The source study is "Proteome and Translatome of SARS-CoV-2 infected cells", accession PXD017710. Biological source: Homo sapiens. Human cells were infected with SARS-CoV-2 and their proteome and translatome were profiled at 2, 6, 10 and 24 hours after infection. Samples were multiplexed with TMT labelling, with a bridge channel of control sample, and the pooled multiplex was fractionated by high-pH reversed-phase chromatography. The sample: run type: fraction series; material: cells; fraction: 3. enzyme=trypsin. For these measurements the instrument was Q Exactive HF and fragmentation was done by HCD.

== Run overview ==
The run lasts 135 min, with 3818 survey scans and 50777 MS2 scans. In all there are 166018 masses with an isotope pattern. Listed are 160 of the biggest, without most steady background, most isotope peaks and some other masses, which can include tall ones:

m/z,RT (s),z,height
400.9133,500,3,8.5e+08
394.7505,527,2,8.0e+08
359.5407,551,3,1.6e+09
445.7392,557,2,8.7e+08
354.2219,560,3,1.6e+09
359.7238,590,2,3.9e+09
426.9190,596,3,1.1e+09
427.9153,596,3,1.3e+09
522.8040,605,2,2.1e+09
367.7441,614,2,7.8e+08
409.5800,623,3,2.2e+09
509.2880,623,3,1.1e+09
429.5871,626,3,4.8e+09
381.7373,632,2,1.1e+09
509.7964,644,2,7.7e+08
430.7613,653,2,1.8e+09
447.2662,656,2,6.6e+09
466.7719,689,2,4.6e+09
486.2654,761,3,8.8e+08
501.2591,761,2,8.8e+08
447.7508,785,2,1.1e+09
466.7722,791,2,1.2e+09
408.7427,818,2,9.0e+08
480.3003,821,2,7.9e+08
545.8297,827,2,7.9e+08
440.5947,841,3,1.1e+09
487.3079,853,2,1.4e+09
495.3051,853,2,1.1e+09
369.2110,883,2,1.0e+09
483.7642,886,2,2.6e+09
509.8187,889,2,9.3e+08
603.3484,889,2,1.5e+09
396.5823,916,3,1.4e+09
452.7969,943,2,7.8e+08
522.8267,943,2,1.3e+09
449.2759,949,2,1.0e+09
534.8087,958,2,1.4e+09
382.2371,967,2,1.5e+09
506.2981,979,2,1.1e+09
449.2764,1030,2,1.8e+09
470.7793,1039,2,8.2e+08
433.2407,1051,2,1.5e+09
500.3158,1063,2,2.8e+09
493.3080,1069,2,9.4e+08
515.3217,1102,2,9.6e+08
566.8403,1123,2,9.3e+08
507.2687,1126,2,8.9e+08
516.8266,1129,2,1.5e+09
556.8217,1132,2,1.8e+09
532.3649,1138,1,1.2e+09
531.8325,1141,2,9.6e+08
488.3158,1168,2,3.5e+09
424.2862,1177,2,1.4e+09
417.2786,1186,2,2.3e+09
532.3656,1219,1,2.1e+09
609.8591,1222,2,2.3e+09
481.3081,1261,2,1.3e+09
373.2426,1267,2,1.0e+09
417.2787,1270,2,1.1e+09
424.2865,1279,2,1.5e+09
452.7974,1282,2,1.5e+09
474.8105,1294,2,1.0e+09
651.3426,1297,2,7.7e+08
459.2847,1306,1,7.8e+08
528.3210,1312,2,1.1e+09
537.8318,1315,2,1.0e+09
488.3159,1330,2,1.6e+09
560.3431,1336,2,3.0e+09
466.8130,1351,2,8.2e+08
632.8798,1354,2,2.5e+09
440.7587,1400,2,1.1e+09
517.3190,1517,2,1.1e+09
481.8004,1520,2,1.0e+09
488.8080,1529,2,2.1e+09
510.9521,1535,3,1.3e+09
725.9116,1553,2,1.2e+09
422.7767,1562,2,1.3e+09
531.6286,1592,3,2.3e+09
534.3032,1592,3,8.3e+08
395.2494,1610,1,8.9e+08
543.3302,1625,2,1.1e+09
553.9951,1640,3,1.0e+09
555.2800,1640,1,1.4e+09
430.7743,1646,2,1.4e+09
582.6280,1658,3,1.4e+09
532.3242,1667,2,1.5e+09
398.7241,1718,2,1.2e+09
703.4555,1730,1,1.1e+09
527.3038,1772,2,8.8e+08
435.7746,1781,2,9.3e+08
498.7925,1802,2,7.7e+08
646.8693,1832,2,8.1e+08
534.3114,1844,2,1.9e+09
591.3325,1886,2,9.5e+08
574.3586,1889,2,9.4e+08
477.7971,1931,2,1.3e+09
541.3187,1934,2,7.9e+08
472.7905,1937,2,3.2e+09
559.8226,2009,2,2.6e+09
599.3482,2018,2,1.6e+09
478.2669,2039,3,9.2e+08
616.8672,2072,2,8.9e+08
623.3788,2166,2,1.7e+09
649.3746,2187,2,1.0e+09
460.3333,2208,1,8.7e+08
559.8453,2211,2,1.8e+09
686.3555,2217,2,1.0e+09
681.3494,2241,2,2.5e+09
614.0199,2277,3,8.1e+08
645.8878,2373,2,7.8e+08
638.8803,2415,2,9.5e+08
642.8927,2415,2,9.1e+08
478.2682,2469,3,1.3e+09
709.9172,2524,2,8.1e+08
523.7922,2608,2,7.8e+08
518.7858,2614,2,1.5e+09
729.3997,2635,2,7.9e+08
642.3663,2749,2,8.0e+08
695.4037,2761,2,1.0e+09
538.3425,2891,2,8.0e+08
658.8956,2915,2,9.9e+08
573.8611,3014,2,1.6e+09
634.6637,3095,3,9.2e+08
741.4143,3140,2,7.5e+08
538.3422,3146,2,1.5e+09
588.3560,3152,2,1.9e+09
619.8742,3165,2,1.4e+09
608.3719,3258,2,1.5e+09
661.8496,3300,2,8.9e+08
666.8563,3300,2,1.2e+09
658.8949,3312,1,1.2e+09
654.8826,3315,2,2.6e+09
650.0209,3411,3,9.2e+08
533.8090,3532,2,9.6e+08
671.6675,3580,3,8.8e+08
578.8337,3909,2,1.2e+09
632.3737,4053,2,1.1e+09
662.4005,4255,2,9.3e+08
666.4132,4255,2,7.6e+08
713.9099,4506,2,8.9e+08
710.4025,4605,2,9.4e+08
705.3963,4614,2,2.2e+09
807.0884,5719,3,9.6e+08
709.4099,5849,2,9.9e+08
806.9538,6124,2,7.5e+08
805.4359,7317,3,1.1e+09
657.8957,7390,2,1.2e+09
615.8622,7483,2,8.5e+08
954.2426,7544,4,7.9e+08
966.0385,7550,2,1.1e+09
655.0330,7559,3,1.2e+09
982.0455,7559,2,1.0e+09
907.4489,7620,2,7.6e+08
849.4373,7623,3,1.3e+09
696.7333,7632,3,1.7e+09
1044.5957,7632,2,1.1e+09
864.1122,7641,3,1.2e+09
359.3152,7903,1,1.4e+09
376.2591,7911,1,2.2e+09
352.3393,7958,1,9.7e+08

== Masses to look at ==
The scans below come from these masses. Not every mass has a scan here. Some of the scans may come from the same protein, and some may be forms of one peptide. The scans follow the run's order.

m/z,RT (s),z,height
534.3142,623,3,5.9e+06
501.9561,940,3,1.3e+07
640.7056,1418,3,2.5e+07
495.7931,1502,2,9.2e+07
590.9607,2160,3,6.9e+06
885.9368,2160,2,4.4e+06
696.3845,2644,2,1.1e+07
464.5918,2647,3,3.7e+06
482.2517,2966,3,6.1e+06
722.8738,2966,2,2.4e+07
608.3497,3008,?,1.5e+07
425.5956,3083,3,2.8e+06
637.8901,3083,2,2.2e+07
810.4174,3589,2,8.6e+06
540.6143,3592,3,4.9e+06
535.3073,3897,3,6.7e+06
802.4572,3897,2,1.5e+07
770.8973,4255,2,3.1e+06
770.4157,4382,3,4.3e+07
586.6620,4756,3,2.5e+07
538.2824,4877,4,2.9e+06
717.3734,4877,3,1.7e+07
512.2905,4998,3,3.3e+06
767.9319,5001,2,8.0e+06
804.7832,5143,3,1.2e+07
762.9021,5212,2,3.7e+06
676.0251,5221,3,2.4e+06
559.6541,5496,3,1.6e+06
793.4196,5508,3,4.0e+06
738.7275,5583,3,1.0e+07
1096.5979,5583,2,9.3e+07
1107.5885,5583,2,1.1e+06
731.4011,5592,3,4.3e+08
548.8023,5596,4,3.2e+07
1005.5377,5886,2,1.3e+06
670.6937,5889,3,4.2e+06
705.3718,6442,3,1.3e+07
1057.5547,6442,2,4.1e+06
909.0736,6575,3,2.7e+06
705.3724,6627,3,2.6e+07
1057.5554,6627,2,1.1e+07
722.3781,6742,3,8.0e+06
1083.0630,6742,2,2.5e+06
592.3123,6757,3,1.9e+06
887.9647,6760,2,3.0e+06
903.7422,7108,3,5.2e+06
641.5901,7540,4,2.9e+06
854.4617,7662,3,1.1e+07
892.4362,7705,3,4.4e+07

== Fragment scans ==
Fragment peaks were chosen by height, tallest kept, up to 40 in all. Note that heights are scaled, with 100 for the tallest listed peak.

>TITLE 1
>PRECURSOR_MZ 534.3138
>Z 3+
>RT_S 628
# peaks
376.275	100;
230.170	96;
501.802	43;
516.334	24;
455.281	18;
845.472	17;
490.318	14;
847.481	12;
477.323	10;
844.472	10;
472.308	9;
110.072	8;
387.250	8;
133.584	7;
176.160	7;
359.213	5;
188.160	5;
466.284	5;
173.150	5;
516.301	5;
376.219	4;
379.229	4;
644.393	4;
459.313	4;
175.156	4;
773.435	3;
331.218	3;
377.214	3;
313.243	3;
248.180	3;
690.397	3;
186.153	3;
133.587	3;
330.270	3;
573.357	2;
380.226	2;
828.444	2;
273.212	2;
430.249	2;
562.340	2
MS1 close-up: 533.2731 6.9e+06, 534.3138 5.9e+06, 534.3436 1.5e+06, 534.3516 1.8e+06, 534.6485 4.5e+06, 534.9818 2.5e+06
Proposed peptide: [TMT6plex]-K[TMT6plex]ADHEADK[TMT6plex] [probable, 85%]
Peak labels:
mz,ion
376.275,y1
230.170,cleaved tag
110.072,imm(H)
387.250,b3^2+
828.444,y5
562.340,y3

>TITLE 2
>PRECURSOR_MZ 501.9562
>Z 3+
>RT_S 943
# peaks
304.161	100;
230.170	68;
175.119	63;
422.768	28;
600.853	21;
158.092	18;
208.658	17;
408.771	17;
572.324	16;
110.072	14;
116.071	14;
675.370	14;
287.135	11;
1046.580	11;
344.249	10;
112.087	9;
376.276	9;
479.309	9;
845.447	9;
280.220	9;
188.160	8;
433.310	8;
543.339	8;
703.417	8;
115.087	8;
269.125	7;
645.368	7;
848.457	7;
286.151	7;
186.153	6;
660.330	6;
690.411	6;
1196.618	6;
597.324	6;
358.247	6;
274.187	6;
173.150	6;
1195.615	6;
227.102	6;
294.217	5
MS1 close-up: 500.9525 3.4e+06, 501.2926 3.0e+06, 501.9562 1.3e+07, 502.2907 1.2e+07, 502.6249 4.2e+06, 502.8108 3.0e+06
Proposed peptide: [TMT6plex]-K[TMT6plex]QELQDER [secure, 99%]
Peak labels:
mz,ion
304.161,y2
230.170,cleaved tag
175.119,y1
422.768,b3^2+
600.853,b6^2+
158.092,y1-NH3
287.135,y2-NH3
112.087,imm(R-NH3)
479.309,b4^2+
543.339,b5^2+
286.151,y2-H2O
660.330,y5
358.247,b2^2+
294.217,b1^2+

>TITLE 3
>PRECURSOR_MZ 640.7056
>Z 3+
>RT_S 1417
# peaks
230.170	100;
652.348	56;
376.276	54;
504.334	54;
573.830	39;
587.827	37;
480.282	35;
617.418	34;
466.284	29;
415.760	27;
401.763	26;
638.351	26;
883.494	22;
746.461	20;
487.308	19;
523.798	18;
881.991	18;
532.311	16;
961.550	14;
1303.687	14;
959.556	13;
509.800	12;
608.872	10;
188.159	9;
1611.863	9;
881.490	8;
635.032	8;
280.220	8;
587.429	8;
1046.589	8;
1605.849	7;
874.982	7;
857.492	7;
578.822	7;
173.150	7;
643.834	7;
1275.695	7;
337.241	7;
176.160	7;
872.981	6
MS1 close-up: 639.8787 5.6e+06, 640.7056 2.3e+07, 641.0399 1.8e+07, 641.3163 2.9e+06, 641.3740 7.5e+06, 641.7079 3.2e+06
Proposed peptide: [TMT6plex]-K[TMT6plex]NEESQEIQK[TMT6plex] [secure, 99%]
Peak labels:
mz,ion
230.170,cleaved tag
652.348,b7^2+
376.276,y1
504.334,y2
587.827,b6^2+
480.282,b4^2+
617.418,y3
415.760,b3^2+
746.461,y4
487.308,y2-NH3
523.798,b5^2+
961.550,y6
1303.687,b7
959.556,b4
635.032,prec-NH3^3+
587.429,b1
1046.589,b5
857.492,y5-NH3
578.822,b6-H2O^2+
643.834,b7-NH3^2+
1275.695,a7

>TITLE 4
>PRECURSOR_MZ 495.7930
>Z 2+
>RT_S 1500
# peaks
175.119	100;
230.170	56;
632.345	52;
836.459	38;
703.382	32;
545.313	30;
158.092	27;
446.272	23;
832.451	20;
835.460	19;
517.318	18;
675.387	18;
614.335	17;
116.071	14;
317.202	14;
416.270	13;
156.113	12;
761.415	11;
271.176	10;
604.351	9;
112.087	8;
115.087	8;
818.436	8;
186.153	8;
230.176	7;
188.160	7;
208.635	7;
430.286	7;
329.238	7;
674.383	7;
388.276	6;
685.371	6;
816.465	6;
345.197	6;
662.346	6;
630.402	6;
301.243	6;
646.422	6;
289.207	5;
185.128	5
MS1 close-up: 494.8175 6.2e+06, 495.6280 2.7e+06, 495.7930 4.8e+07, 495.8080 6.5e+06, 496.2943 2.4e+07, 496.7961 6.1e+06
Proposed peptide: [TMT6plex]-SVESALR [secure, 99%]
Peak labels:
mz,ion
175.119,y1
230.170,cleaved tag
632.345,b4
703.382,b5
545.313,b3
158.092,y1-NH3
446.272,y4
517.318,a3
675.387,a5
614.335,b4-H2O
317.202,b1
416.270,b2
271.176,y2-NH3
604.351,a4
112.087,imm(R-NH3)
674.383,y6
388.276,a2
685.371,b5-H2O
816.465,b6
289.207,a1
185.128,int AL

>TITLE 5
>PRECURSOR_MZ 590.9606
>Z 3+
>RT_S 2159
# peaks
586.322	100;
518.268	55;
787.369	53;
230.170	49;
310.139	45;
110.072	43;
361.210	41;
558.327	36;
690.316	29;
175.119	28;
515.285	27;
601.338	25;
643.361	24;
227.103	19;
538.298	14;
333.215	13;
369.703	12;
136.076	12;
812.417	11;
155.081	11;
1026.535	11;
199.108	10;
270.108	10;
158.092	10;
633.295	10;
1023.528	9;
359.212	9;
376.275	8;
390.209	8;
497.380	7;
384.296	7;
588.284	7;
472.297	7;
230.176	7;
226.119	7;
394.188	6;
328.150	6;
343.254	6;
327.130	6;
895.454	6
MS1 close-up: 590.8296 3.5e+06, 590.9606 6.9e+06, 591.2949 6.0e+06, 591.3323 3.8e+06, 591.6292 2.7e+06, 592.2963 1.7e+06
Proposed peptide: [TMT6plex]-MPGAPETAPGDGAGASR [secure, 99%]
Peak labels:
mz,ion
586.322,b4
518.268,y6
787.369,y9
230.170,cleaved tag
310.139,int PET-H2O
361.210,b1
558.327,a4
690.316,y8
175.119,y1
515.285,b3
227.103,int PE
333.215,a1
812.417,b6
155.081,int PG
199.108,int PE-CO
270.108,int PGD
158.092,y1-NH3
633.295,y7
390.209,y4
226.119,int PGA
394.188,y9^2+
328.150,int PET
327.130,int PGDG
895.454,b7-H2O

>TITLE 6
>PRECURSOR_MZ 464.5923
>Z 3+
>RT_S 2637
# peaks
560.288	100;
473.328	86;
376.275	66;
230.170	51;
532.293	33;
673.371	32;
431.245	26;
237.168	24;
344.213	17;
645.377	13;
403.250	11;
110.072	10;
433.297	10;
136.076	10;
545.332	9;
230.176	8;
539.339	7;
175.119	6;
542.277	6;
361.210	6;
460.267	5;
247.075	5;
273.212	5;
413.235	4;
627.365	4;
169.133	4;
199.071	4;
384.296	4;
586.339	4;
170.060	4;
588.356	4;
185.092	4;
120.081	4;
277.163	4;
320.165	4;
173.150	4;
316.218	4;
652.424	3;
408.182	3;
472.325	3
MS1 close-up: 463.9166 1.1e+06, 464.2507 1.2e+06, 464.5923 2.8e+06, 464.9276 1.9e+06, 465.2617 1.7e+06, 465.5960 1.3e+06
Proposed peptide: [TMT6plex]-NSELMDPK[TMT6plex] [secure, 99%]
Peak labels:
mz,ion
560.288,b3
473.328,y2
376.275,y1
230.170,cleaved tag
532.293,a3
673.371,b4
431.245,b2
237.168,y2^2+
344.213,b1
645.377,a4
403.250,a2
542.277,b3-H2O
247.075,int MD
413.235,b2-H2O
588.356,y3
316.218,a1

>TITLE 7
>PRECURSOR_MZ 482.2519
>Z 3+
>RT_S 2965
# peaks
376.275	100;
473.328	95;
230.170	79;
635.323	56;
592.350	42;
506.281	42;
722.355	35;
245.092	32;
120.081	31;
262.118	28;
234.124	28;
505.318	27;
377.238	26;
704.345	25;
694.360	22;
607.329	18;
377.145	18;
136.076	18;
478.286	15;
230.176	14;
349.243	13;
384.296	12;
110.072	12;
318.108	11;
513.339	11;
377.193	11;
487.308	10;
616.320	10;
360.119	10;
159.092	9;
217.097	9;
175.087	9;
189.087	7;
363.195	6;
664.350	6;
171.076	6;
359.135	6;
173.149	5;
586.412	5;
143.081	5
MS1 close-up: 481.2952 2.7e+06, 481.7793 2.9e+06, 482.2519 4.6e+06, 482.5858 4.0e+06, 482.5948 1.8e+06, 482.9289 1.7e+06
Proposed peptide: [TMT6plex]-FEESMSEK[TMT6plex] [secure, 99%]
Peak labels:
mz,ion
376.275,y1
230.170,cleaved tag
635.323,b3
592.350,y3
506.281,b2
722.355,b4
120.081,imm(F)
505.318,y2
377.238,b1
704.345,b4-H2O
694.360,a4
607.329,a3
478.286,a2
349.243,a1
487.308,y2-H2O

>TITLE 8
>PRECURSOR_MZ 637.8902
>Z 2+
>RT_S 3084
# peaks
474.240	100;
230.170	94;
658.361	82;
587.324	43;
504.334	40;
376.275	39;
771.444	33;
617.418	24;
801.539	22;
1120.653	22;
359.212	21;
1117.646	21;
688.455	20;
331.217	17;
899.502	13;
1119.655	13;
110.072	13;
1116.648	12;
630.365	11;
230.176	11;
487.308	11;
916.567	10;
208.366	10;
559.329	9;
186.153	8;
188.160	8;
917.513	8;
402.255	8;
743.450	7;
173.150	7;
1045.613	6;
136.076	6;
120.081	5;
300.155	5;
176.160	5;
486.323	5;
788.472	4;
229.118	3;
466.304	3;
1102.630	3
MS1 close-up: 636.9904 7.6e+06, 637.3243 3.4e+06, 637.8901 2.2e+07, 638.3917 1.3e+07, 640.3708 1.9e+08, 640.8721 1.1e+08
Proposed peptide: [TMT6plex]-EDLAIQK[TMT6plex] [probable, 95%]; else [TMT6plex]-EDIALQK[TMT6plex] [outside chance, 5%]
Peak labels (first sequence):
mz,ion
474.240,b2
230.170,cleaved tag
658.361,b4
587.324,b3
504.334,y2
376.275,y1
771.444,b5
617.418,y3
801.539,y5
359.212,b1
688.455,y4
331.217,a1
899.502,b6
630.365,a4
487.308,y2-NH3
916.567,y6
559.329,a3
743.450,a5
300.155,int DLA
486.323,y2-H2O
229.118,int DL

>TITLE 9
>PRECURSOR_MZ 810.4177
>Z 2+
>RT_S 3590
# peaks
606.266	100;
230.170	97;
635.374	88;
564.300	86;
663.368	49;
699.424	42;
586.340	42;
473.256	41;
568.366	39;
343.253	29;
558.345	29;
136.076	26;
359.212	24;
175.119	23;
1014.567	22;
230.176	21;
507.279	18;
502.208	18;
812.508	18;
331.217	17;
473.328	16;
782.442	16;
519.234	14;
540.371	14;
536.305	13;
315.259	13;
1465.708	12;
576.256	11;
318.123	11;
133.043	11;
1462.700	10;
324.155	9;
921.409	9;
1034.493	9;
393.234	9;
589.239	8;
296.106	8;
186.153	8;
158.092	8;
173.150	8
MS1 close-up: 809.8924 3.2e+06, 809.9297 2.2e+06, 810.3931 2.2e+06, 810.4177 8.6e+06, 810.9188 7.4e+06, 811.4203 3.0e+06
Proposed peptide: [TMT6plex]-ENLLLSDSPSC[Carbamidomethyl]R [secure, 99%]
Peak labels:
mz,ion
606.266,y5
230.170,cleaved tag
699.424,b4
586.340,b3
473.256,b2
558.345,a3
359.212,b1
175.119,y1
1014.567,b7
502.208,y4-NH3
812.508,b5
331.217,a1
519.234,y4
318.123,y2-NH3
133.043,imm(C(cam))
921.409,y8
1034.493,y9
589.239,y5-NH3
158.092,y1-NH3

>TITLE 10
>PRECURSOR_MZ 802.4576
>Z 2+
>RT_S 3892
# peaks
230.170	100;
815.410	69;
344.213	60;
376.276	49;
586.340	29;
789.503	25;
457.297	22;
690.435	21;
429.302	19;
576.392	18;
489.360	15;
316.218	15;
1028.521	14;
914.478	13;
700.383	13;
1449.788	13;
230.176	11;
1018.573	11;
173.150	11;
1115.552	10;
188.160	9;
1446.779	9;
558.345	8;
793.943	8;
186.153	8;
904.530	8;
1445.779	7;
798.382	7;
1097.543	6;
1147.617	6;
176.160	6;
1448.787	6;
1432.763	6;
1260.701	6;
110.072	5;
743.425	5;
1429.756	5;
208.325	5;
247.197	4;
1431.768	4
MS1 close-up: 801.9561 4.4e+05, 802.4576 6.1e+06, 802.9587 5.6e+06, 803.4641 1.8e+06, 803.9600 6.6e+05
Proposed peptide: [TMT6plex]-NLENDVNSLK[TMT6plex] [secure, 99%]
Peak labels:
mz,ion
230.170,cleaved tag
815.410,b5
344.213,b1
376.276,y1
586.340,b3
789.503,y5
457.297,b2
690.435,y4
429.302,a2
576.392,y3
489.360,y2
316.218,a1
1028.521,b7
914.478,b6
700.383,b4
1018.573,y7
1115.552,b8
558.345,a3
793.943,prec-NH3^2+
904.530,y6
798.382,b5-NH3
1097.543,b8-H2O
1147.617,y8
1260.701,y9

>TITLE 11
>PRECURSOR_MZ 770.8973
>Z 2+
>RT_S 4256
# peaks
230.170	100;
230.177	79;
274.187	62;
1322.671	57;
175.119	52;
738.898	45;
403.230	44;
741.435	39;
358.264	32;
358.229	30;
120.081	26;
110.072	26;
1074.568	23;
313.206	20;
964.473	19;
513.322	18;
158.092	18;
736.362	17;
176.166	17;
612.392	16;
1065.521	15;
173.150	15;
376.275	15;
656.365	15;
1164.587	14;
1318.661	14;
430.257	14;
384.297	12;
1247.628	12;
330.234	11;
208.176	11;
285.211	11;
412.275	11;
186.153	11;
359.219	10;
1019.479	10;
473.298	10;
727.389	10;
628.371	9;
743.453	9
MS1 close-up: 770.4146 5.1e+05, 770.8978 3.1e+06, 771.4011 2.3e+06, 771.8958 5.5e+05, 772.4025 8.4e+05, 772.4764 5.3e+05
Proposed peptide: [TMT6plex]-M[Oxidation]VTVEFADEVR [secure, 99%]
Peak labels:
mz,ion
230.170,cleaved tag
274.187,y2
175.119,y1
738.898,prec-CH4SO^2+
403.230,y3
741.435,b5-CH4SO
120.081,imm(F)
1074.568,b8-CH4SO
964.473,y8
513.322,b3-CH4SO
158.092,y1-NH3
736.362,y6
612.392,b4-CH4SO
1065.521,y9
1164.587,y10
412.275,b2-CH4SO

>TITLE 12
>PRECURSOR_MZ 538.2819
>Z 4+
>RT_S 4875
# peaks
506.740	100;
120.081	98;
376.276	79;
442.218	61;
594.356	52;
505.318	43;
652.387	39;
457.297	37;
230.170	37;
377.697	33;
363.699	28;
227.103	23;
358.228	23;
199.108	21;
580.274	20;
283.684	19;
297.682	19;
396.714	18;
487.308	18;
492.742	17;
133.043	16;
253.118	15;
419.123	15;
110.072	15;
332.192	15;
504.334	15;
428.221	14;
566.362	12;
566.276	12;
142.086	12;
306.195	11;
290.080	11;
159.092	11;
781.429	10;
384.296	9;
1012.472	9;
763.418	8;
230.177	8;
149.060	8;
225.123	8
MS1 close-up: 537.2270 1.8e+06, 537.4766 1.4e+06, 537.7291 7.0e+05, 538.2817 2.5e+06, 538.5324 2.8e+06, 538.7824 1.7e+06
Proposed peptide: [TMT6plex]-QVHC[Carbamidomethyl]EEFIPEFEK[TMT6plex] [secure, 99%]
Peak labels:
mz,ion
506.740,b6^2+
120.081,imm(F)
376.276,y1
442.218,b5^2+
594.356,b3
505.318,y2
652.387,y3
457.297,b2
230.170,cleaved tag
377.697,b4^2+
227.103,int PE
358.228,b1
199.108,int PE-CO
580.274,b7^2+
297.682,b3^2+
487.308,y2-H2O
133.043,imm(C(cam))
419.123,int C[Carbamidomethyl]EE
110.072,imm(H)
566.362,a3
290.080,int C[Carbamidomethyl]E
781.429,y4
1012.472,b6
763.418,y4-H2O

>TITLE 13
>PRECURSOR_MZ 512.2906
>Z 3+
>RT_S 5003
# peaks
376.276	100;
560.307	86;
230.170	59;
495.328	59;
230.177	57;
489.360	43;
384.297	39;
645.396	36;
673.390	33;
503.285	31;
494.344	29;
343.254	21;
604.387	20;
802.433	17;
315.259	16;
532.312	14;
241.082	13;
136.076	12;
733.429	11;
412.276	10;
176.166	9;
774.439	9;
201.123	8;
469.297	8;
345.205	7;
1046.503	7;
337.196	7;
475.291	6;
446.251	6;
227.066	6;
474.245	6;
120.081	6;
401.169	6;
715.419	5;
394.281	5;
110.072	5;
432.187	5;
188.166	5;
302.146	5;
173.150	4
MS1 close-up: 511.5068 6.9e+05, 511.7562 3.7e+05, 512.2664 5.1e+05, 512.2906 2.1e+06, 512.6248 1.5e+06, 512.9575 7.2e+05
Proposed peptide: [TMT6plex]-IC[Carbamidomethyl]GLEEDLK[TMT6plex] [secure, 99%]
Peak labels:
mz,ion
376.276,y1
560.307,b3
230.170,cleaved tag
489.360,y2
645.396,a4
673.390,b4
503.285,b2
343.254,b1
604.387,y3
802.433,b5
315.259,a1
532.312,a3
733.429,y4
774.439,a5
1046.503,b7
475.291,a2
715.419,y4-H2O

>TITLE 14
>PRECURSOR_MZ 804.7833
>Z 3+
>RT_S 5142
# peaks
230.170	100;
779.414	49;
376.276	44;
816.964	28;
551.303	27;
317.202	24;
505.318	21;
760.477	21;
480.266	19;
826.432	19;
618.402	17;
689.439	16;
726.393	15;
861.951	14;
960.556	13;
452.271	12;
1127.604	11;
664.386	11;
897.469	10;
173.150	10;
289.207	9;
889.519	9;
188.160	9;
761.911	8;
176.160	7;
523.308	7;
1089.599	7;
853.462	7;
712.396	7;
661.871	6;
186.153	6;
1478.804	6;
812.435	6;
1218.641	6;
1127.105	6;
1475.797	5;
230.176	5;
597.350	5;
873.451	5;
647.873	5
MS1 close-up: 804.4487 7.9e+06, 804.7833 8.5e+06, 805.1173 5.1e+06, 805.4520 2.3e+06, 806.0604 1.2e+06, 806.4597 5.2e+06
Proposed peptide: [TMT6plex]-SYALDGK[TMT6plex]EEAEAALEK[TMT6plex] picked at isotope +1 [secure, 99%]
Peak labels:
mz,ion
230.170,cleaved tag
779.414,b5
376.276,y1
816.964,y11^2+
551.303,b3
317.202,b1
505.318,y2
760.477,y5
480.266,b2
826.432,b11^2+
618.402,y3
689.439,y4
726.393,b9^2+
861.951,b12^2+
960.556,y7
452.271,a2
664.386,b4
897.469,b13^2+
289.207,a1
889.519,y6
761.911,b10^2+
523.308,a3
1089.599,y8
661.871,b8^2+
1218.641,y9
597.350,b7^2+

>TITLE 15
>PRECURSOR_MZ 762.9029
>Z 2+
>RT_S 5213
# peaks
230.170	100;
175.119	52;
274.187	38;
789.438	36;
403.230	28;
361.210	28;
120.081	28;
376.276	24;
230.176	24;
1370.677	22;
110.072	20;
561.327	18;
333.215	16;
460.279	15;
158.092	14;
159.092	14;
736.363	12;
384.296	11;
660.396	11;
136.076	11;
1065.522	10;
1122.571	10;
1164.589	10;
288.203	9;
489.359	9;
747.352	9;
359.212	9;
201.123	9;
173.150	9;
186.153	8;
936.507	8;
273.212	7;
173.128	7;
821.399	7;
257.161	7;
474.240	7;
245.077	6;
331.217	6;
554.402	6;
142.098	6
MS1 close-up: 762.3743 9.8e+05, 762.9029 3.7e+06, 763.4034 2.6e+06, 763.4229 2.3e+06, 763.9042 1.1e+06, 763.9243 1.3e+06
Against scan 11, this peptide measures about 15.99 Da lighter. The peaks in common include scan 11's y1, y2, y3, y6, y9 and y10.
Proposed peptide: [TMT6plex]-MVTVEFADEVR [secure, 99%]
Peak labels:
mz,ion
230.170,cleaved tag
175.119,y1
274.187,y2
789.438,b5
403.230,y3
361.210,b1
120.081,imm(F)
561.327,b3
333.215,a1
460.279,b2
158.092,y1-NH3
736.363,y6
660.396,b4
1065.522,y9
1122.571,b8
1164.589,y10
201.123,int VT
936.507,b6
173.128,int VT-CO
257.161,y2-NH3
245.077,int DE

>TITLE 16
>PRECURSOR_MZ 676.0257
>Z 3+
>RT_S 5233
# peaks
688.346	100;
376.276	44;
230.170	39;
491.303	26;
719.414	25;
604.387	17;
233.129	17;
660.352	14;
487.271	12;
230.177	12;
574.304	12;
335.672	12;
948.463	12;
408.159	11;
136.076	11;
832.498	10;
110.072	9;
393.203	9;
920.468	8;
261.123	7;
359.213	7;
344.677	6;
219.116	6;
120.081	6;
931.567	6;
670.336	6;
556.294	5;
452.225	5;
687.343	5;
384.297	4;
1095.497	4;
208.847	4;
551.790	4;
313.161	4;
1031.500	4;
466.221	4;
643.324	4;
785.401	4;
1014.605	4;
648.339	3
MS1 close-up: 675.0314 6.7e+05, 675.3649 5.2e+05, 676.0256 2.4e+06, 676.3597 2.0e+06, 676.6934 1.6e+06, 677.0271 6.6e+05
Proposed peptide: [TMT6plex]-EQSNPYM[Oxidation]VLDIDK[TMT6plex] [secure, 99%]
Peak labels:
mz,ion
688.346,b4
376.276,y1
230.170,cleaved tag
491.303,y2
719.414,y4
604.387,y3
233.129,int PY-CO
660.352,a4
487.271,b2
574.304,b3
948.463,b6
408.159,int PYM[Oxidation]
136.076,imm(Y)
832.498,y5
920.468,a6
261.123,int PY
359.213,b1
931.567,y6
556.294,b3-H2O
1095.497,b7
1031.500,b7-CH4SO
785.401,b5
1014.605,y7-CH4SO

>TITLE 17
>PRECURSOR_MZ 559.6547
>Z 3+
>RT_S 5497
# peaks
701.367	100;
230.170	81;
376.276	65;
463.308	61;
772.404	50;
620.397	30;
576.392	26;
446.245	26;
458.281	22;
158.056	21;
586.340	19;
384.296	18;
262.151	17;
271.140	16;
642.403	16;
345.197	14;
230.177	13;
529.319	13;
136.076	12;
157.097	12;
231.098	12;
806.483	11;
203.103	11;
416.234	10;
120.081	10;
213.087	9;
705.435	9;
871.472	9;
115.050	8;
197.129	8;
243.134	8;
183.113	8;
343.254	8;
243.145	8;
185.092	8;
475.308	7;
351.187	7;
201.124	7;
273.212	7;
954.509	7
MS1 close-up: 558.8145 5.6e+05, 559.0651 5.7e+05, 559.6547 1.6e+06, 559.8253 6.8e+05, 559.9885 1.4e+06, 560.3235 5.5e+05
Proposed peptide: [TMT6plex]-DLQDAVTELSK[TMT6plex] [secure, 99%]
Peak labels:
mz,ion
701.367,b4
230.170,cleaved tag
376.276,y1
463.308,y2
772.404,b5
576.392,y3
458.281,b2
586.340,b3
345.197,b1
231.098,int TE
806.483,y5
203.103,int TE-CO
213.087,int TE-H2O
705.435,y4
871.472,b6
243.134,int EL
183.113,int VT-H2O
201.124,int VT
954.509,b7-H2O

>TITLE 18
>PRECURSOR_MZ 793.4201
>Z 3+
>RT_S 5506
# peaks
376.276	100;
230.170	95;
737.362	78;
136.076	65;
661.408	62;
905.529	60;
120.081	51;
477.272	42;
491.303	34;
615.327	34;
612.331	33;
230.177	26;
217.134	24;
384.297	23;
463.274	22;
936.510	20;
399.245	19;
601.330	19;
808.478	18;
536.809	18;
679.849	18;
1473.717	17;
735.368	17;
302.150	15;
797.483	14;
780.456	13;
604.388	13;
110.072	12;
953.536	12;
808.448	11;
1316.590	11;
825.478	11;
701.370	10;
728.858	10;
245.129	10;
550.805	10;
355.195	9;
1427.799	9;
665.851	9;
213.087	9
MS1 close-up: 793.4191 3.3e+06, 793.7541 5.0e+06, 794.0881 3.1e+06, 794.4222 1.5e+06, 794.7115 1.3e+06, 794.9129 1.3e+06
Proposed peptide: [TMT6plex]-GREGPVQFEEDPFGLDK[TMT6plex] [secure, 99%]
Peak labels:
mz,ion
376.276,y1
230.170,cleaved tag
737.362,b11^2+
661.408,y4
905.529,y6
120.081,imm(F)
477.272,b7^2+
491.303,y2
615.327,b9^2+
612.331,b4-NH3
217.134,int PF-CO
936.510,b7-NH3
808.478,y5
679.849,b10^2+
1473.717,b11
302.150,int PFG
797.483,a6
604.388,y3
953.536,b7
808.448,b6-NH3
825.478,b6
245.129,int PF
550.805,b8^2+
355.195,b5-NH3^2+
213.087,int DP

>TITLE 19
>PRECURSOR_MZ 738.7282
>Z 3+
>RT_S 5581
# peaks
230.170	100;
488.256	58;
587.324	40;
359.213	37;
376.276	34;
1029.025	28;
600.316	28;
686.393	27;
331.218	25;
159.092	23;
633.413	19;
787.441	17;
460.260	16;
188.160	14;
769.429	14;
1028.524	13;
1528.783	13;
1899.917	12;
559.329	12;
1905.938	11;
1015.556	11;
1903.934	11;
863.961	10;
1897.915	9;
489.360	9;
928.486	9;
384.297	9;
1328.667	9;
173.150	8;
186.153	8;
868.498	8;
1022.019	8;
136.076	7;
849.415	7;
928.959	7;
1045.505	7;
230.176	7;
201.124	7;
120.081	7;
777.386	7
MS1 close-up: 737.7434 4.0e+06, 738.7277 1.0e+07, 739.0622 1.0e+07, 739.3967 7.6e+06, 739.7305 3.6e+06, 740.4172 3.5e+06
Proposed peptide: [TMT6plex]-EEVVTVETWQEGSLK[TMT6plex] plus a sodium ion in place of a proton (+21.982 Da), site not determined [probable, 90%]
Peak labels:
mz,ion
230.170,cleaved tag
488.256,b2
587.324,b3
359.213,b1
376.276,y1
600.316,y8^2+
686.393,b4
331.218,a1
159.092,imm(W)
633.413,y4
787.441,b5
460.260,a2
769.429,b5-H2O
1528.783,y11
559.329,a3
1015.556,b7
863.961,y13^2+
489.360,y2
928.486,y14^2+
1328.667,y9
868.498,b6-H2O
201.124,int VT

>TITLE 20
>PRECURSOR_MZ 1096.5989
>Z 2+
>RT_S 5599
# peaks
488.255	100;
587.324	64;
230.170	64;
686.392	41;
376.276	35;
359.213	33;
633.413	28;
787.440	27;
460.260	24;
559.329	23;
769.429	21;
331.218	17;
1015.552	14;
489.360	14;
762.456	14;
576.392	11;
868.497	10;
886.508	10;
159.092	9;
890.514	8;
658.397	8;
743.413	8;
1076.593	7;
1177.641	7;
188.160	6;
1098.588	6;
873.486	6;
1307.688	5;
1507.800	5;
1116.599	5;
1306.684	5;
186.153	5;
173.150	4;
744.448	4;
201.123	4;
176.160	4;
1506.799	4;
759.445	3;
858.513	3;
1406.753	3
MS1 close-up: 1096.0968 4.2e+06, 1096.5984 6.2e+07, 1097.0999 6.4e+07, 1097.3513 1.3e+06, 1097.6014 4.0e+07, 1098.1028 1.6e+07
Compared with scan 19, this peptide measures about 21.98 Da lighter. Shared peaks include that scan's b2, b3, b4, b5, b7, y1, y2 and y4. Shifted by that mass: that scan's y9 to 1306.684, y11 to 1506.799.
Proposed peptide: [TMT6plex]-EEVVTVETWQEGSLK[TMT6plex] [secure, 99%]
Peak labels:
mz,ion
488.255,b2
587.324,b3
230.170,cleaved tag
686.392,b4
376.276,y1
359.213,b1
633.413,y4
787.440,b5
460.260,a2
559.329,a3
769.429,b5-H2O
331.218,a1
1015.552,b7
489.360,y2
762.456,y5
576.392,y3
868.497,b6-H2O
886.508,b6
159.092,imm(W)
890.514,y6
658.397,a4
1076.593,y7
1177.641,y8
1098.588,b8-H2O
873.486,y6-NH3
1307.688,y9 13C
1507.800,y11 13C
1116.599,b8
1306.684,y9
744.448,y5-H2O
201.123,int VT
1506.799,y11
759.445,a5
858.513,a6

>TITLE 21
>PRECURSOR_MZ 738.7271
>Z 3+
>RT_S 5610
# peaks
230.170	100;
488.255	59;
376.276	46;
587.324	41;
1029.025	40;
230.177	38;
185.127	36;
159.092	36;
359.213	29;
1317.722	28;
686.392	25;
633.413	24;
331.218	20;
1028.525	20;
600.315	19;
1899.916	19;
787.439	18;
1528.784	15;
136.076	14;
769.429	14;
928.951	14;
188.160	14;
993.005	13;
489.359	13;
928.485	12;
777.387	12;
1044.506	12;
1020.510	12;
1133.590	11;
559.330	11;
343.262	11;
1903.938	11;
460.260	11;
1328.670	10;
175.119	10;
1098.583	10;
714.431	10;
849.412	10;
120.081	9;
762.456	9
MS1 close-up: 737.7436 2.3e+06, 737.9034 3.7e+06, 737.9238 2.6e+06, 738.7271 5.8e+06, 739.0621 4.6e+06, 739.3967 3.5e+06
Same precursor as scan 19 and at about the same time. The peaks in common include that scan's b5, y1, y2, y4, y8^2+, y9, y11 and y14^2+.
Proposed peptide: [TMT6plex]-EEVVTVETWQEGSLK[TMT6plex], carrying a sodium ion in place of a proton (+21.982 Da) at an undetermined site [probable, 90%]
Peak labels:
mz,ion
230.170,cleaved tag
488.255,b2
376.276,y1
587.324,b3
159.092,imm(W)
359.213,b1
686.392,b4
633.413,y4
331.218,a1
600.315,y8^2+
787.439,b5
1528.784,y11
769.429,b5-H2O
489.359,y2
928.485,y14^2+
559.330,a3
460.260,a2
1328.670,y9
1098.583,y7

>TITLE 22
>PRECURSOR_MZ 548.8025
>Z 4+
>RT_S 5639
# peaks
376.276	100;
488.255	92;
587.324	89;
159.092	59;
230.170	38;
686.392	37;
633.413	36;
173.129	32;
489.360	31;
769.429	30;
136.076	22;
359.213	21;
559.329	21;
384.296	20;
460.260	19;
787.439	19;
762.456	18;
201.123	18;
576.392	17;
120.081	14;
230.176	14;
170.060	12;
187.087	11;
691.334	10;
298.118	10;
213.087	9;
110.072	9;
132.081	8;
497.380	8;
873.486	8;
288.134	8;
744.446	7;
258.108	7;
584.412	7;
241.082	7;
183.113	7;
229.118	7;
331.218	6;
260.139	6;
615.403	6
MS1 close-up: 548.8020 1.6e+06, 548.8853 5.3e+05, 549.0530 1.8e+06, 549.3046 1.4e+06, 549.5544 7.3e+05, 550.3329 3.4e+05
The same neutral mass as scan 20, at another charge. The peaks in common include that scan's b3, b4, b5, y1, y2, y3, y4 and y5.
Proposed peptide: [TMT6plex]-EEVVTVETWQEGSLK[TMT6plex] [secure, 99%]
Peak labels:
mz,ion
376.276,y1
488.255,b2
587.324,b3
159.092,imm(W)
230.170,cleaved tag
686.392,b4
633.413,y4
173.129,int VT-CO
489.360,y2
769.429,b5-H2O
359.213,b1
559.329,a3
460.260,a2
787.439,b5
762.456,y5
201.123,int VT
576.392,y3
873.486,y6-NH3
288.134,int TW
744.446,y5-H2O
258.108,int QE
183.113,int VT-H2O
229.118,int EV
331.218,a1
260.139,int TW-CO
615.403,y4-H2O

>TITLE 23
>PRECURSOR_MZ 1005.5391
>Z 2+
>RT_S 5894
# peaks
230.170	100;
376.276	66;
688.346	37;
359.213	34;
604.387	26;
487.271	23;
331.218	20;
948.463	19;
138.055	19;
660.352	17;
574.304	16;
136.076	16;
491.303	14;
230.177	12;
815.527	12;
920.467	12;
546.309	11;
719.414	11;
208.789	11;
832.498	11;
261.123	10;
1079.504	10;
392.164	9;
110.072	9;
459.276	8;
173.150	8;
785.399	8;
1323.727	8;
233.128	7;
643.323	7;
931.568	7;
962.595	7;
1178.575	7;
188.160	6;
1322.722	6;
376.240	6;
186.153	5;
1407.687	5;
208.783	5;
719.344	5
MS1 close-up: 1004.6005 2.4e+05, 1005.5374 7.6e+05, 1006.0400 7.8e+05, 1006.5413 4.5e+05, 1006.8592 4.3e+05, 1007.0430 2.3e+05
Compared with scan 16, the neutral mass is about 15.99 Da lighter. Recurring here: that scan's b5, b6, y1, y2, y3, y4, y5 and y6. Moved by the same mass: that scan's b7 to 1079.504.
Proposed peptide: [TMT6plex]-EQSNPYMVLDIDK[TMT6plex] [secure, 99%]
Peak labels:
mz,ion
230.170,cleaved tag
376.276,y1
688.346,b4
359.213,b1
604.387,y3
487.271,b2
331.218,a1
948.463,b6
660.352,a4
574.304,b3
136.076,imm(Y)
491.303,y2
920.467,a6
546.309,a3
719.414,y4
832.498,y5
261.123,int PY
1079.504,b7
392.164,int PYM
459.276,a2
785.399,b5
1323.727,y9 13C
233.128,int PY-CO
931.568,y6
1178.575,b8
1322.722,y9
719.344,int PYMVLD

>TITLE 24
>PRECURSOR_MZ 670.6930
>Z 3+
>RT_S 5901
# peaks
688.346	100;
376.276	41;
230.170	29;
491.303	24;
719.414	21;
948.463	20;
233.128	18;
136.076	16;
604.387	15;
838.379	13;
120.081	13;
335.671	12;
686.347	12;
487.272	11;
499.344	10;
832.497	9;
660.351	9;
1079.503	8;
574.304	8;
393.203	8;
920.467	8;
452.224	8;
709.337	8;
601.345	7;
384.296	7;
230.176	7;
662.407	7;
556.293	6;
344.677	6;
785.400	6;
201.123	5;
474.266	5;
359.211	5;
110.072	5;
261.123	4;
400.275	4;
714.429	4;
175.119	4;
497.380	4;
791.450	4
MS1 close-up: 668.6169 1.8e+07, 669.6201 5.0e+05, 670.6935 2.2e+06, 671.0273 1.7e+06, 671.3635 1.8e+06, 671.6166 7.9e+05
Same neutral mass as scan 23, in a different charge state and at about the same time. The peaks in common include scan 23's b5, b6, b7, y1, y2, y3, y4 and y5.
Proposed peptide: [TMT6plex]-EQSNPYMVLDIDK[TMT6plex] [secure, 99%]
Peak labels:
mz,ion
688.346,b4
376.276,y1
230.170,cleaved tag
491.303,y2
719.414,y4
948.463,b6
233.128,int PY-CO
136.076,imm(Y)
604.387,y3
487.272,b2
832.497,y5
660.351,a4
1079.503,b7
574.304,b3
920.467,a6
556.293,b3-H2O
785.400,b5
359.211,b1
261.123,int PY

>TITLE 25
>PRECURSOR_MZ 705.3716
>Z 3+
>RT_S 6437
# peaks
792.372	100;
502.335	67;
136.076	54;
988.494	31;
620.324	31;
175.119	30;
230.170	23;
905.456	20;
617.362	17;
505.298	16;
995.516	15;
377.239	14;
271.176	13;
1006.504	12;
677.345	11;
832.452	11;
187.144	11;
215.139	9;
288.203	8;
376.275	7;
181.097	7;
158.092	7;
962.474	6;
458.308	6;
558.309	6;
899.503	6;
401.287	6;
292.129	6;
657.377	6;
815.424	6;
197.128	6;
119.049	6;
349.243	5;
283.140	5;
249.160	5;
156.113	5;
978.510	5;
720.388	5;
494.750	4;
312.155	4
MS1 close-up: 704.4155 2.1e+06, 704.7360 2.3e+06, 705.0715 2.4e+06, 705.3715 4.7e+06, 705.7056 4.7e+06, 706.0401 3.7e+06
Proposed peptide: [TMT6plex]-FQDGDLTLYQSN[Deamidated]TILR [secure, 99%]
Peak labels:
mz,ion
792.372,b5
502.335,y4
136.076,imm(Y)
988.494,b7-H2O
620.324,b3
175.119,y1
230.170,cleaved tag
905.456,b6
617.362,y5
505.298,b2
995.516,y8
377.239,b1
271.176,y2-NH3
1006.504,b7
677.345,b4
832.452,y7
187.144,int LT-CO
215.139,int LT
288.203,y2
158.092,y1-NH3
401.287,y3
292.129,int YQ
815.424,y7-NH3
197.128,int LT-H2O
349.243,a1
978.510,a7

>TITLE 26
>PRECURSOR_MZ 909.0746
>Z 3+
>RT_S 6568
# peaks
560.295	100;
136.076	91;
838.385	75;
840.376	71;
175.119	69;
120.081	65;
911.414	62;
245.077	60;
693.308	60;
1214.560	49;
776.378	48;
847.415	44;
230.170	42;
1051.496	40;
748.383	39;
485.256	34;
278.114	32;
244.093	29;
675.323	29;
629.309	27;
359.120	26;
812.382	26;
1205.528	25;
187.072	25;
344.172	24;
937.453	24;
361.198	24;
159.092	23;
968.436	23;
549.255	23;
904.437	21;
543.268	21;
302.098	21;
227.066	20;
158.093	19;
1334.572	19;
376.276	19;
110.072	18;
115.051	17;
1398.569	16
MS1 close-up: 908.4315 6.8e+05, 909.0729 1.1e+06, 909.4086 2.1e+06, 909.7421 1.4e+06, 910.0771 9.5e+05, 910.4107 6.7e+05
Proposed peptide: [TMT6plex]-GM[Oxidation]DSGFAGGEDEIYNVYDQAWR [secure, 99%]
Peak labels:
mz,ion
560.295,y4
136.076,imm(Y)
838.385,y6
840.376,b6
175.119,y1
120.081,imm(F)
911.414,b7
245.077,int ED
693.308,b5
1214.560,y9
776.378,b6-CH4SO
847.415,b7-CH4SO
230.170,cleaved tag
1051.496,y8
485.256,b3-CH4SO
278.114,int YN
244.093,int DQ
675.323,y5
629.309,b5-CH4SO
359.120,int GGED
812.382,a6
1205.528,b11-CH4SO
187.072,int GE
344.172,y2-NH3
937.453,y7
361.198,y2
159.092,imm(W)
968.436,b8
549.255,b3
904.437,b8-CH4SO
543.268,y4-NH3
302.098,int GED
227.066,int ED-H2O
158.093,y1-NH3
1334.572,b12-CH4SO
115.051,int GG
1398.569,b12

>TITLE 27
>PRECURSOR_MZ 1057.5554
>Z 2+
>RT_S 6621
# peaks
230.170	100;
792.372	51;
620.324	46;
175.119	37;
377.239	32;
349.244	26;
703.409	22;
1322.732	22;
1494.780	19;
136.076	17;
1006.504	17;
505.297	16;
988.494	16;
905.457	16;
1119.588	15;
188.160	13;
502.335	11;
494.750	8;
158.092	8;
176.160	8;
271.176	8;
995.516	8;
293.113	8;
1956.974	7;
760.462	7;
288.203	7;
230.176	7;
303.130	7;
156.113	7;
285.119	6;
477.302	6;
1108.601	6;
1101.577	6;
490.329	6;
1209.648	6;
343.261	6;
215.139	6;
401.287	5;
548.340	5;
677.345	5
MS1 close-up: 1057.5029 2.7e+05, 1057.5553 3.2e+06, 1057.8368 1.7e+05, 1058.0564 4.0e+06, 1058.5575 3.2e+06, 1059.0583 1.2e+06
Same neutral mass as scan 25, in a different charge state, but 3 min later. A modification may sit on another residue here, which would move the fragments between the two sites. Recurring here: that scan's b5, b6, b7, y1, y2, y3, y4 and y8.
Proposed peptide: [TMT6plex]-FQDGDLTLYQ[Deamidated]SNTILR [probable, 95%]
Peak labels:
mz,ion
230.170,cleaved tag
792.372,b5
620.324,b3
175.119,y1
377.239,b1
349.244,a1
703.409,y6
1322.732,y11
1494.780,y13
136.076,imm(Y)
1006.504,b7
505.297,b2
988.494,b7-H2O
905.457,b6
1119.588,b8
502.335,y4
158.092,y1-NH3
271.176,y2-NH3
995.516,y8
293.113,int YQ[Deamidated]
288.203,y2
303.130,int SNT
285.119,int SNT-H2O
477.302,a2
1108.601,y9
1101.577,b8-H2O
1209.648,y10
215.139,int LT
401.287,y3
677.345,b4

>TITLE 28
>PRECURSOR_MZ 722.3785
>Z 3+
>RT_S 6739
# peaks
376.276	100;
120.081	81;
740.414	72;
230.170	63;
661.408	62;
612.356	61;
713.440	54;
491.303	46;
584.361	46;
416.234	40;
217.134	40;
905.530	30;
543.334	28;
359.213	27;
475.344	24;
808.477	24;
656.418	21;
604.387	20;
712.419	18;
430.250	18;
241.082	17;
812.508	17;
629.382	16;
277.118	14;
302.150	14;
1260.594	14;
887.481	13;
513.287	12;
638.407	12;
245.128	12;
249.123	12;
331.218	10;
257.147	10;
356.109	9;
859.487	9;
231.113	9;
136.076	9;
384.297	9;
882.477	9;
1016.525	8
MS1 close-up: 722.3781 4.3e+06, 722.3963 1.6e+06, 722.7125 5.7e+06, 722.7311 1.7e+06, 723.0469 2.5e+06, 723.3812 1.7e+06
Against scan 18, the neutral mass is about 213.12 Da lighter. The peaks in common include that scan's y1, y2, y3, y4, y5 and y6. Shifted by that mass: that scan's b6 to 612.356 (b4 here), b7 to 740.414 (b5 here), b11 to 1260.594 (b9 here).
Proposed peptide: [TMT6plex]-EGPVQFEEDPFGLDK[TMT6plex] [secure, 99%]
Peak labels:
mz,ion
376.276,y1
120.081,imm(F)
740.414,b5
230.170,cleaved tag
661.408,y4
612.356,b4
491.303,y2
584.361,a4
416.234,b2
217.134,int PF-CO
905.530,y6
359.213,b1
808.477,y5
604.387,y3
712.419,a5
277.118,int FE
302.150,int PFG
1260.594,b9
887.481,b6
513.287,b3
245.128,int PF
249.123,int FE-CO
331.218,a1
859.487,a6
1016.525,b7
Another precursor seems to contribute: [TMT6plex]-EALLGVQEDVDEYVK[TMT6plex], 3+, precursor 722.40. Ions: b2 430.250, y2 475.344, b3 543.334, y3 638.407, b4 656.418, b5 713.440, b6 812.508, y5 882.477

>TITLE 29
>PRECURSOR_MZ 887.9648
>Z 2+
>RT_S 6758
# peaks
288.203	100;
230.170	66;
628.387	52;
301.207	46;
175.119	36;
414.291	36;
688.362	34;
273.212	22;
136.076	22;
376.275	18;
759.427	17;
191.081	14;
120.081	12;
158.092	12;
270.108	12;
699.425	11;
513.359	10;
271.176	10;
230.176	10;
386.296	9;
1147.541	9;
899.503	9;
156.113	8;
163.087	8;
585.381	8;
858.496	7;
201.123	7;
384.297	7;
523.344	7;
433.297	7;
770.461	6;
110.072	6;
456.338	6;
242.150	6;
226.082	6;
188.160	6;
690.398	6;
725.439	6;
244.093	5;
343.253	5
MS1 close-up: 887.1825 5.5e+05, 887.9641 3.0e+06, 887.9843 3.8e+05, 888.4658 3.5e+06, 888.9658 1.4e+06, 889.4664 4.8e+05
Proposed peptide: [TMT6plex]-ALVDMVNDGVEDLR [secure, 99%]
Peak labels:
mz,ion
288.203,y2
230.170,cleaved tag
628.387,b4
301.207,b1
175.119,y1
414.291,b2
688.362,y6
273.212,a1
759.427,b5
158.092,y1-NH3
513.359,b3
271.176,y2-NH3
386.296,a2
1147.541,y10
858.496,b6

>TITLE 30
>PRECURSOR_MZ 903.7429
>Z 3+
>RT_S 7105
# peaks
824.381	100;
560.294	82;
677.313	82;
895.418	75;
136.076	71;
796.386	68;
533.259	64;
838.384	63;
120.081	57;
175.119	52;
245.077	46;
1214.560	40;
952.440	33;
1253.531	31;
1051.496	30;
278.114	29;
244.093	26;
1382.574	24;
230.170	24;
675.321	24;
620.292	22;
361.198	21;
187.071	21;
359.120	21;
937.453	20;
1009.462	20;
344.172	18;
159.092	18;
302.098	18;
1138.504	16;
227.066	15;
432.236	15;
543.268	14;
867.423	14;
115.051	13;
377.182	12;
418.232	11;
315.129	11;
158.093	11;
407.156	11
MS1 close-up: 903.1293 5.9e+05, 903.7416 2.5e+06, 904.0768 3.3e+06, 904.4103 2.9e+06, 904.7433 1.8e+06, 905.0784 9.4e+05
Compared with scan 26, the neutral mass is about 16.00 Da lighter. The peaks in common include scan 26's y1, y2, y4, y5, y6, y7, y8 and y9. Shifted by that mass: that scan's b3 to 533.259, b5 to 677.313, b6 to 824.381, b7 to 895.418, b8 to 952.440.
Proposed peptide: [TMT6plex]-GMDSGFAGGEDEIYNVYDQAWR [secure, 99%]
Peak labels:
mz,ion
824.381,b6
560.294,y4
677.313,b5
895.418,b7
136.076,imm(Y)
796.386,a6
533.259,b3
838.384,y6
120.081,imm(F)
175.119,y1
245.077,int ED
1214.560,y9
952.440,b8
1253.531,b11
1051.496,y8
278.114,int YN
244.093,int DQ
1382.574,b12
230.170,cleaved tag
675.321,y5
620.292,b4
361.198,y2
187.071,int GE
359.120,int GGED
937.453,y7
1009.462,b9
344.172,y2-NH3
159.092,imm(W)
302.098,int GED
1138.504,b10
227.066,int ED-H2O
432.236,y3
543.268,y4-NH3
867.423,a7
115.051,int GG
377.182,int YNV
418.232,b2
315.129,int DQA
158.093,y1-NH3
407.156,int YDQ

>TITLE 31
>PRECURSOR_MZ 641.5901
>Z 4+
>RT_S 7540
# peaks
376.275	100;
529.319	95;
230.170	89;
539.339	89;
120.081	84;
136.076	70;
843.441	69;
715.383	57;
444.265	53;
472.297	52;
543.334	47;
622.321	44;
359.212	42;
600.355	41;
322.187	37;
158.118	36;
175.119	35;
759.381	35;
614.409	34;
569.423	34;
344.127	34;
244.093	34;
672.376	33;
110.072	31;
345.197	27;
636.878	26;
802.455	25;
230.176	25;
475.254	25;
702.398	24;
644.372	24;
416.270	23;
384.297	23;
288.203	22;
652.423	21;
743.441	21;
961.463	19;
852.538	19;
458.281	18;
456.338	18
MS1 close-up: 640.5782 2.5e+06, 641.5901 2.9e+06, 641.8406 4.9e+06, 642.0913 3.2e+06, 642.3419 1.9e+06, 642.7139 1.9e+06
Proposed peptide: [TMT6plex]-ELQDQLEAEQYFSTLYK[TMT6plex] [secure, 99%]
Peak labels:
mz,ion
376.275,y1
230.170,cleaved tag
539.339,y2
120.081,imm(F)
136.076,imm(Y)
843.441,b5
715.383,b4
472.297,b2
359.212,b1
600.355,b3
652.423,y3

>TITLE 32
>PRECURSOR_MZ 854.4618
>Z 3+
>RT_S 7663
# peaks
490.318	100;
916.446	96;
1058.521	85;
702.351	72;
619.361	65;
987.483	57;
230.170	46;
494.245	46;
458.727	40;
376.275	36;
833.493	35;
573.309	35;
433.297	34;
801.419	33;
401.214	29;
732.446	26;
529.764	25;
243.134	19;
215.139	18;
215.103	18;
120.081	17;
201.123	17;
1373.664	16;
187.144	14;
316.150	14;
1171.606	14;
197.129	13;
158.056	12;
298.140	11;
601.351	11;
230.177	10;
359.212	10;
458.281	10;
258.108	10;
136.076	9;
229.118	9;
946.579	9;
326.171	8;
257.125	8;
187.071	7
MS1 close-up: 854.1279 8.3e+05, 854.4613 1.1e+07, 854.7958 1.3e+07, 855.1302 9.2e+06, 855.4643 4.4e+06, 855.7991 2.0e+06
Proposed peptide: [TMT6plex]-EVDEVDAALSDLEITLEGGK[TMT6plex] [secure, 99%]
Peak labels:
mz,ion
490.318,y3
916.446,b6
1058.521,b8
702.351,b4
619.361,y4
987.483,b7
230.170,cleaved tag
376.275,y1
833.493,y6
573.309,b3
433.297,y2
801.419,b5
732.446,y5
243.134,int LE
215.139,int IT
215.103,int VD
201.123,int LS
1373.664,b11
187.144,int IT-CO
316.150,int LSD
1171.606,b9
197.129,int IT-H2O
298.140,int LSD-H2O
601.351,y4-H2O
359.212,b1
458.281,b2
258.108,int DAA
229.118,int EV
946.579,y7
187.071,int DA

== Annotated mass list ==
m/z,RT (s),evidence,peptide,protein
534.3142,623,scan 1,[TMT6plex]-K[TMT6plex]ADHEADK[TMT6plex],ROCK2
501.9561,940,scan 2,[TMT6plex]-K[TMT6plex]QELQDER,ROCK2
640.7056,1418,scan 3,[TMT6plex]-K[TMT6plex]NEESQEIQK[TMT6plex],ROCK2
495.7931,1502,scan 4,[TMT6plex]-SVESALR,ROCK2
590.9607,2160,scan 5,[TMT6plex]-MPGAPETAPGDGAGASR,ROCK2
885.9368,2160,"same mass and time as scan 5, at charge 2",[TMT6plex]-MPGAPETAPGDGAGASR,ROCK2
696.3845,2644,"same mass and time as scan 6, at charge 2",[TMT6plex]-NSELMDPK[TMT6plex],GLG1
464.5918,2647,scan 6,[TMT6plex]-NSELMDPK[TMT6plex],GLG1
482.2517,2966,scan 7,[TMT6plex]-FEESMSEK[TMT6plex],GLG1
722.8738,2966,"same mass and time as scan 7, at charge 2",[TMT6plex]-FEESMSEK[TMT6plex],GLG1
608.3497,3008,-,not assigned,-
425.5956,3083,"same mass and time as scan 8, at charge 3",[TMT6plex]-EDLAIQK[TMT6plex],RMDN3 (or a close relative)
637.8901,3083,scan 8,[TMT6plex]-EDLAIQK[TMT6plex],RMDN3 (or a close relative)
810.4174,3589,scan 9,[TMT6plex]-ENLLLSDSPSC[Carbamidomethyl]R,ROCK2
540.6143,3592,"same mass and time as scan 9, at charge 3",[TMT6plex]-ENLLLSDSPSC[Carbamidomethyl]R,ROCK2
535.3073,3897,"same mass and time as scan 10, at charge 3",[TMT6plex]-NLENDVNSLK[TMT6plex],ROCK2
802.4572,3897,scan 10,[TMT6plex]-NLENDVNSLK[TMT6plex],ROCK2
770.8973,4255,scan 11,[TMT6plex]-M[Oxidation]VTVEFADEVR,FERMT2
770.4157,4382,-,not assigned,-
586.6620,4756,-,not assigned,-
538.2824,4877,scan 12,[TMT6plex]-QVHC[Carbamidomethyl]EEFIPEFEK[TMT6plex],TTLL12
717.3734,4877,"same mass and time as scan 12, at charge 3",[TMT6plex]-QVHC[Carbamidomethyl]EEFIPEFEK[TMT6plex],TTLL12
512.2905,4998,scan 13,[TMT6plex]-IC[Carbamidomethyl]GLEEDLK[TMT6plex],ROCK2
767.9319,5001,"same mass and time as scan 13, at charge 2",[TMT6plex]-IC[Carbamidomethyl]GLEEDLK[TMT6plex],ROCK2
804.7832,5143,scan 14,[TMT6plex]-SYALDGK[TMT6plex]EEAEAALEK[TMT6plex] picked at isotope +1,RMDN3
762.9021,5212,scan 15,[TMT6plex]-MVTVEFADEVR,FERMT2
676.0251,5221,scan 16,[TMT6plex]-EQSNPYM[Oxidation]VLDIDK[TMT6plex],ROCK2
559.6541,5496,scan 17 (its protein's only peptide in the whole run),[TMT6plex]-DLQDAVTELSK[TMT6plex],FYCO1 (rests on one peptide)
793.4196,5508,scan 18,[TMT6plex]-GREGPVQFEEDPFGLDK[TMT6plex],SNW1
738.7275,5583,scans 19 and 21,[TMT6plex]-EEVVTVETWQEGSLK[TMT6plex] with a sodium ion in place of a proton (+21.982 Da) (unlocalised),GSTP1
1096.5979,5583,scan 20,[TMT6plex]-EEVVTVETWQEGSLK[TMT6plex],GSTP1
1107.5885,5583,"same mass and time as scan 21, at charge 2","[TMT6plex]-EEVVTVETWQEGSLK[TMT6plex], carrying a sodium ion in place of a proton (+21.982 Da) at an undetermined site",GSTP1
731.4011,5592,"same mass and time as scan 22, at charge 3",[TMT6plex]-EEVVTVETWQEGSLK[TMT6plex],GSTP1
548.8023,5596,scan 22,[TMT6plex]-EEVVTVETWQEGSLK[TMT6plex],GSTP1
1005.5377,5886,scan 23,[TMT6plex]-EQSNPYMVLDIDK[TMT6plex],ROCK2
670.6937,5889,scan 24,[TMT6plex]-EQSNPYMVLDIDK[TMT6plex],ROCK2
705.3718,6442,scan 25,[TMT6plex]-FQDGDLTLYQSN[Deamidated]TILR,GSTP1
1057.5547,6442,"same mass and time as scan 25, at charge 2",[TMT6plex]-FQDGDLTLYQSN[Deamidated]TILR,GSTP1
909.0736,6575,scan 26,[TMT6plex]-GM[Oxidation]DSGFAGGEDEIYNVYDQAWR,SNW1
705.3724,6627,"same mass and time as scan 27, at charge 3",[TMT6plex]-FQDGDLTLYQ[Deamidated]SNTILR,GSTP1
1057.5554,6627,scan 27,[TMT6plex]-FQDGDLTLYQ[Deamidated]SNTILR,GSTP1
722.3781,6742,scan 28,[TMT6plex]-EGPVQFEEDPFGLDK[TMT6plex],SNW1
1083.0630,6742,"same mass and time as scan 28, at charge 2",[TMT6plex]-EGPVQFEEDPFGLDK[TMT6plex],SNW1
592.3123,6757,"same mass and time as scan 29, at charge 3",[TMT6plex]-ALVDMVNDGVEDLR,GSTP1
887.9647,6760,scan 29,[TMT6plex]-ALVDMVNDGVEDLR,GSTP1
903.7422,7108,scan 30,[TMT6plex]-GMDSGFAGGEDEIYNVYDQAWR,SNW1
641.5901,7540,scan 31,[TMT6plex]-ELQDQLEAEQYFSTLYK[TMT6plex],ROCK2 (or a close relative)
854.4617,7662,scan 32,[TMT6plex]-EVDEVDAALSDLEITLEGGK[TMT6plex],FERMT2
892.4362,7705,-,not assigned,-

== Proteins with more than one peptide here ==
- Scans 1, 2, 3, 4, 5, 9, 10, 13, 16, 23, 24 and 31: 10 peptides of Rho-associated protein kinase 2 (ROCK2, O75116). These scans cover residues 10-26, 418-429, 438-447, 493-499, 518-525, 528-537, 648-656, 861-877, 901-908 and 1192-1204 of its 1388 residues. 1 of the peptides could also come from a close relative.
- Scans 6 and 7: 2 peptides of Golgi apparatus protein 1 (GLG1, Q92896). These scans cover residues 343-350 and 909-916 of its 1179 residues.
- Scans 8 and 14: 2 peptides of Regulator of microtubule dynamics protein 3 (RMDN3, Q96TC7). These scans cover residues 299-314 and 453-459 of its 470 residues. 1 of the peptides could also come from a close relative.
- Scans 11, 15 and 32: 2 peptides of Fermitin family homolog 2 (FERMT2, Q96AC1). These scans cover residues 342-361 and 623-633 of its 680 residues.
- Scans 18, 26, 28 and 30: 3 peptides of SNW domain-containing protein 1 (SNW1, Q13573). These scans cover residues 417-438 and 487-503 of its 536 residues.
- Scans 19, 20, 21, 22, 25, 27 and 29: 3 peptides of Glutathione S-transferase P (GSTP1, P09211). These scans cover residues 31-45, 56-71 and 88-101 of its 210 residues.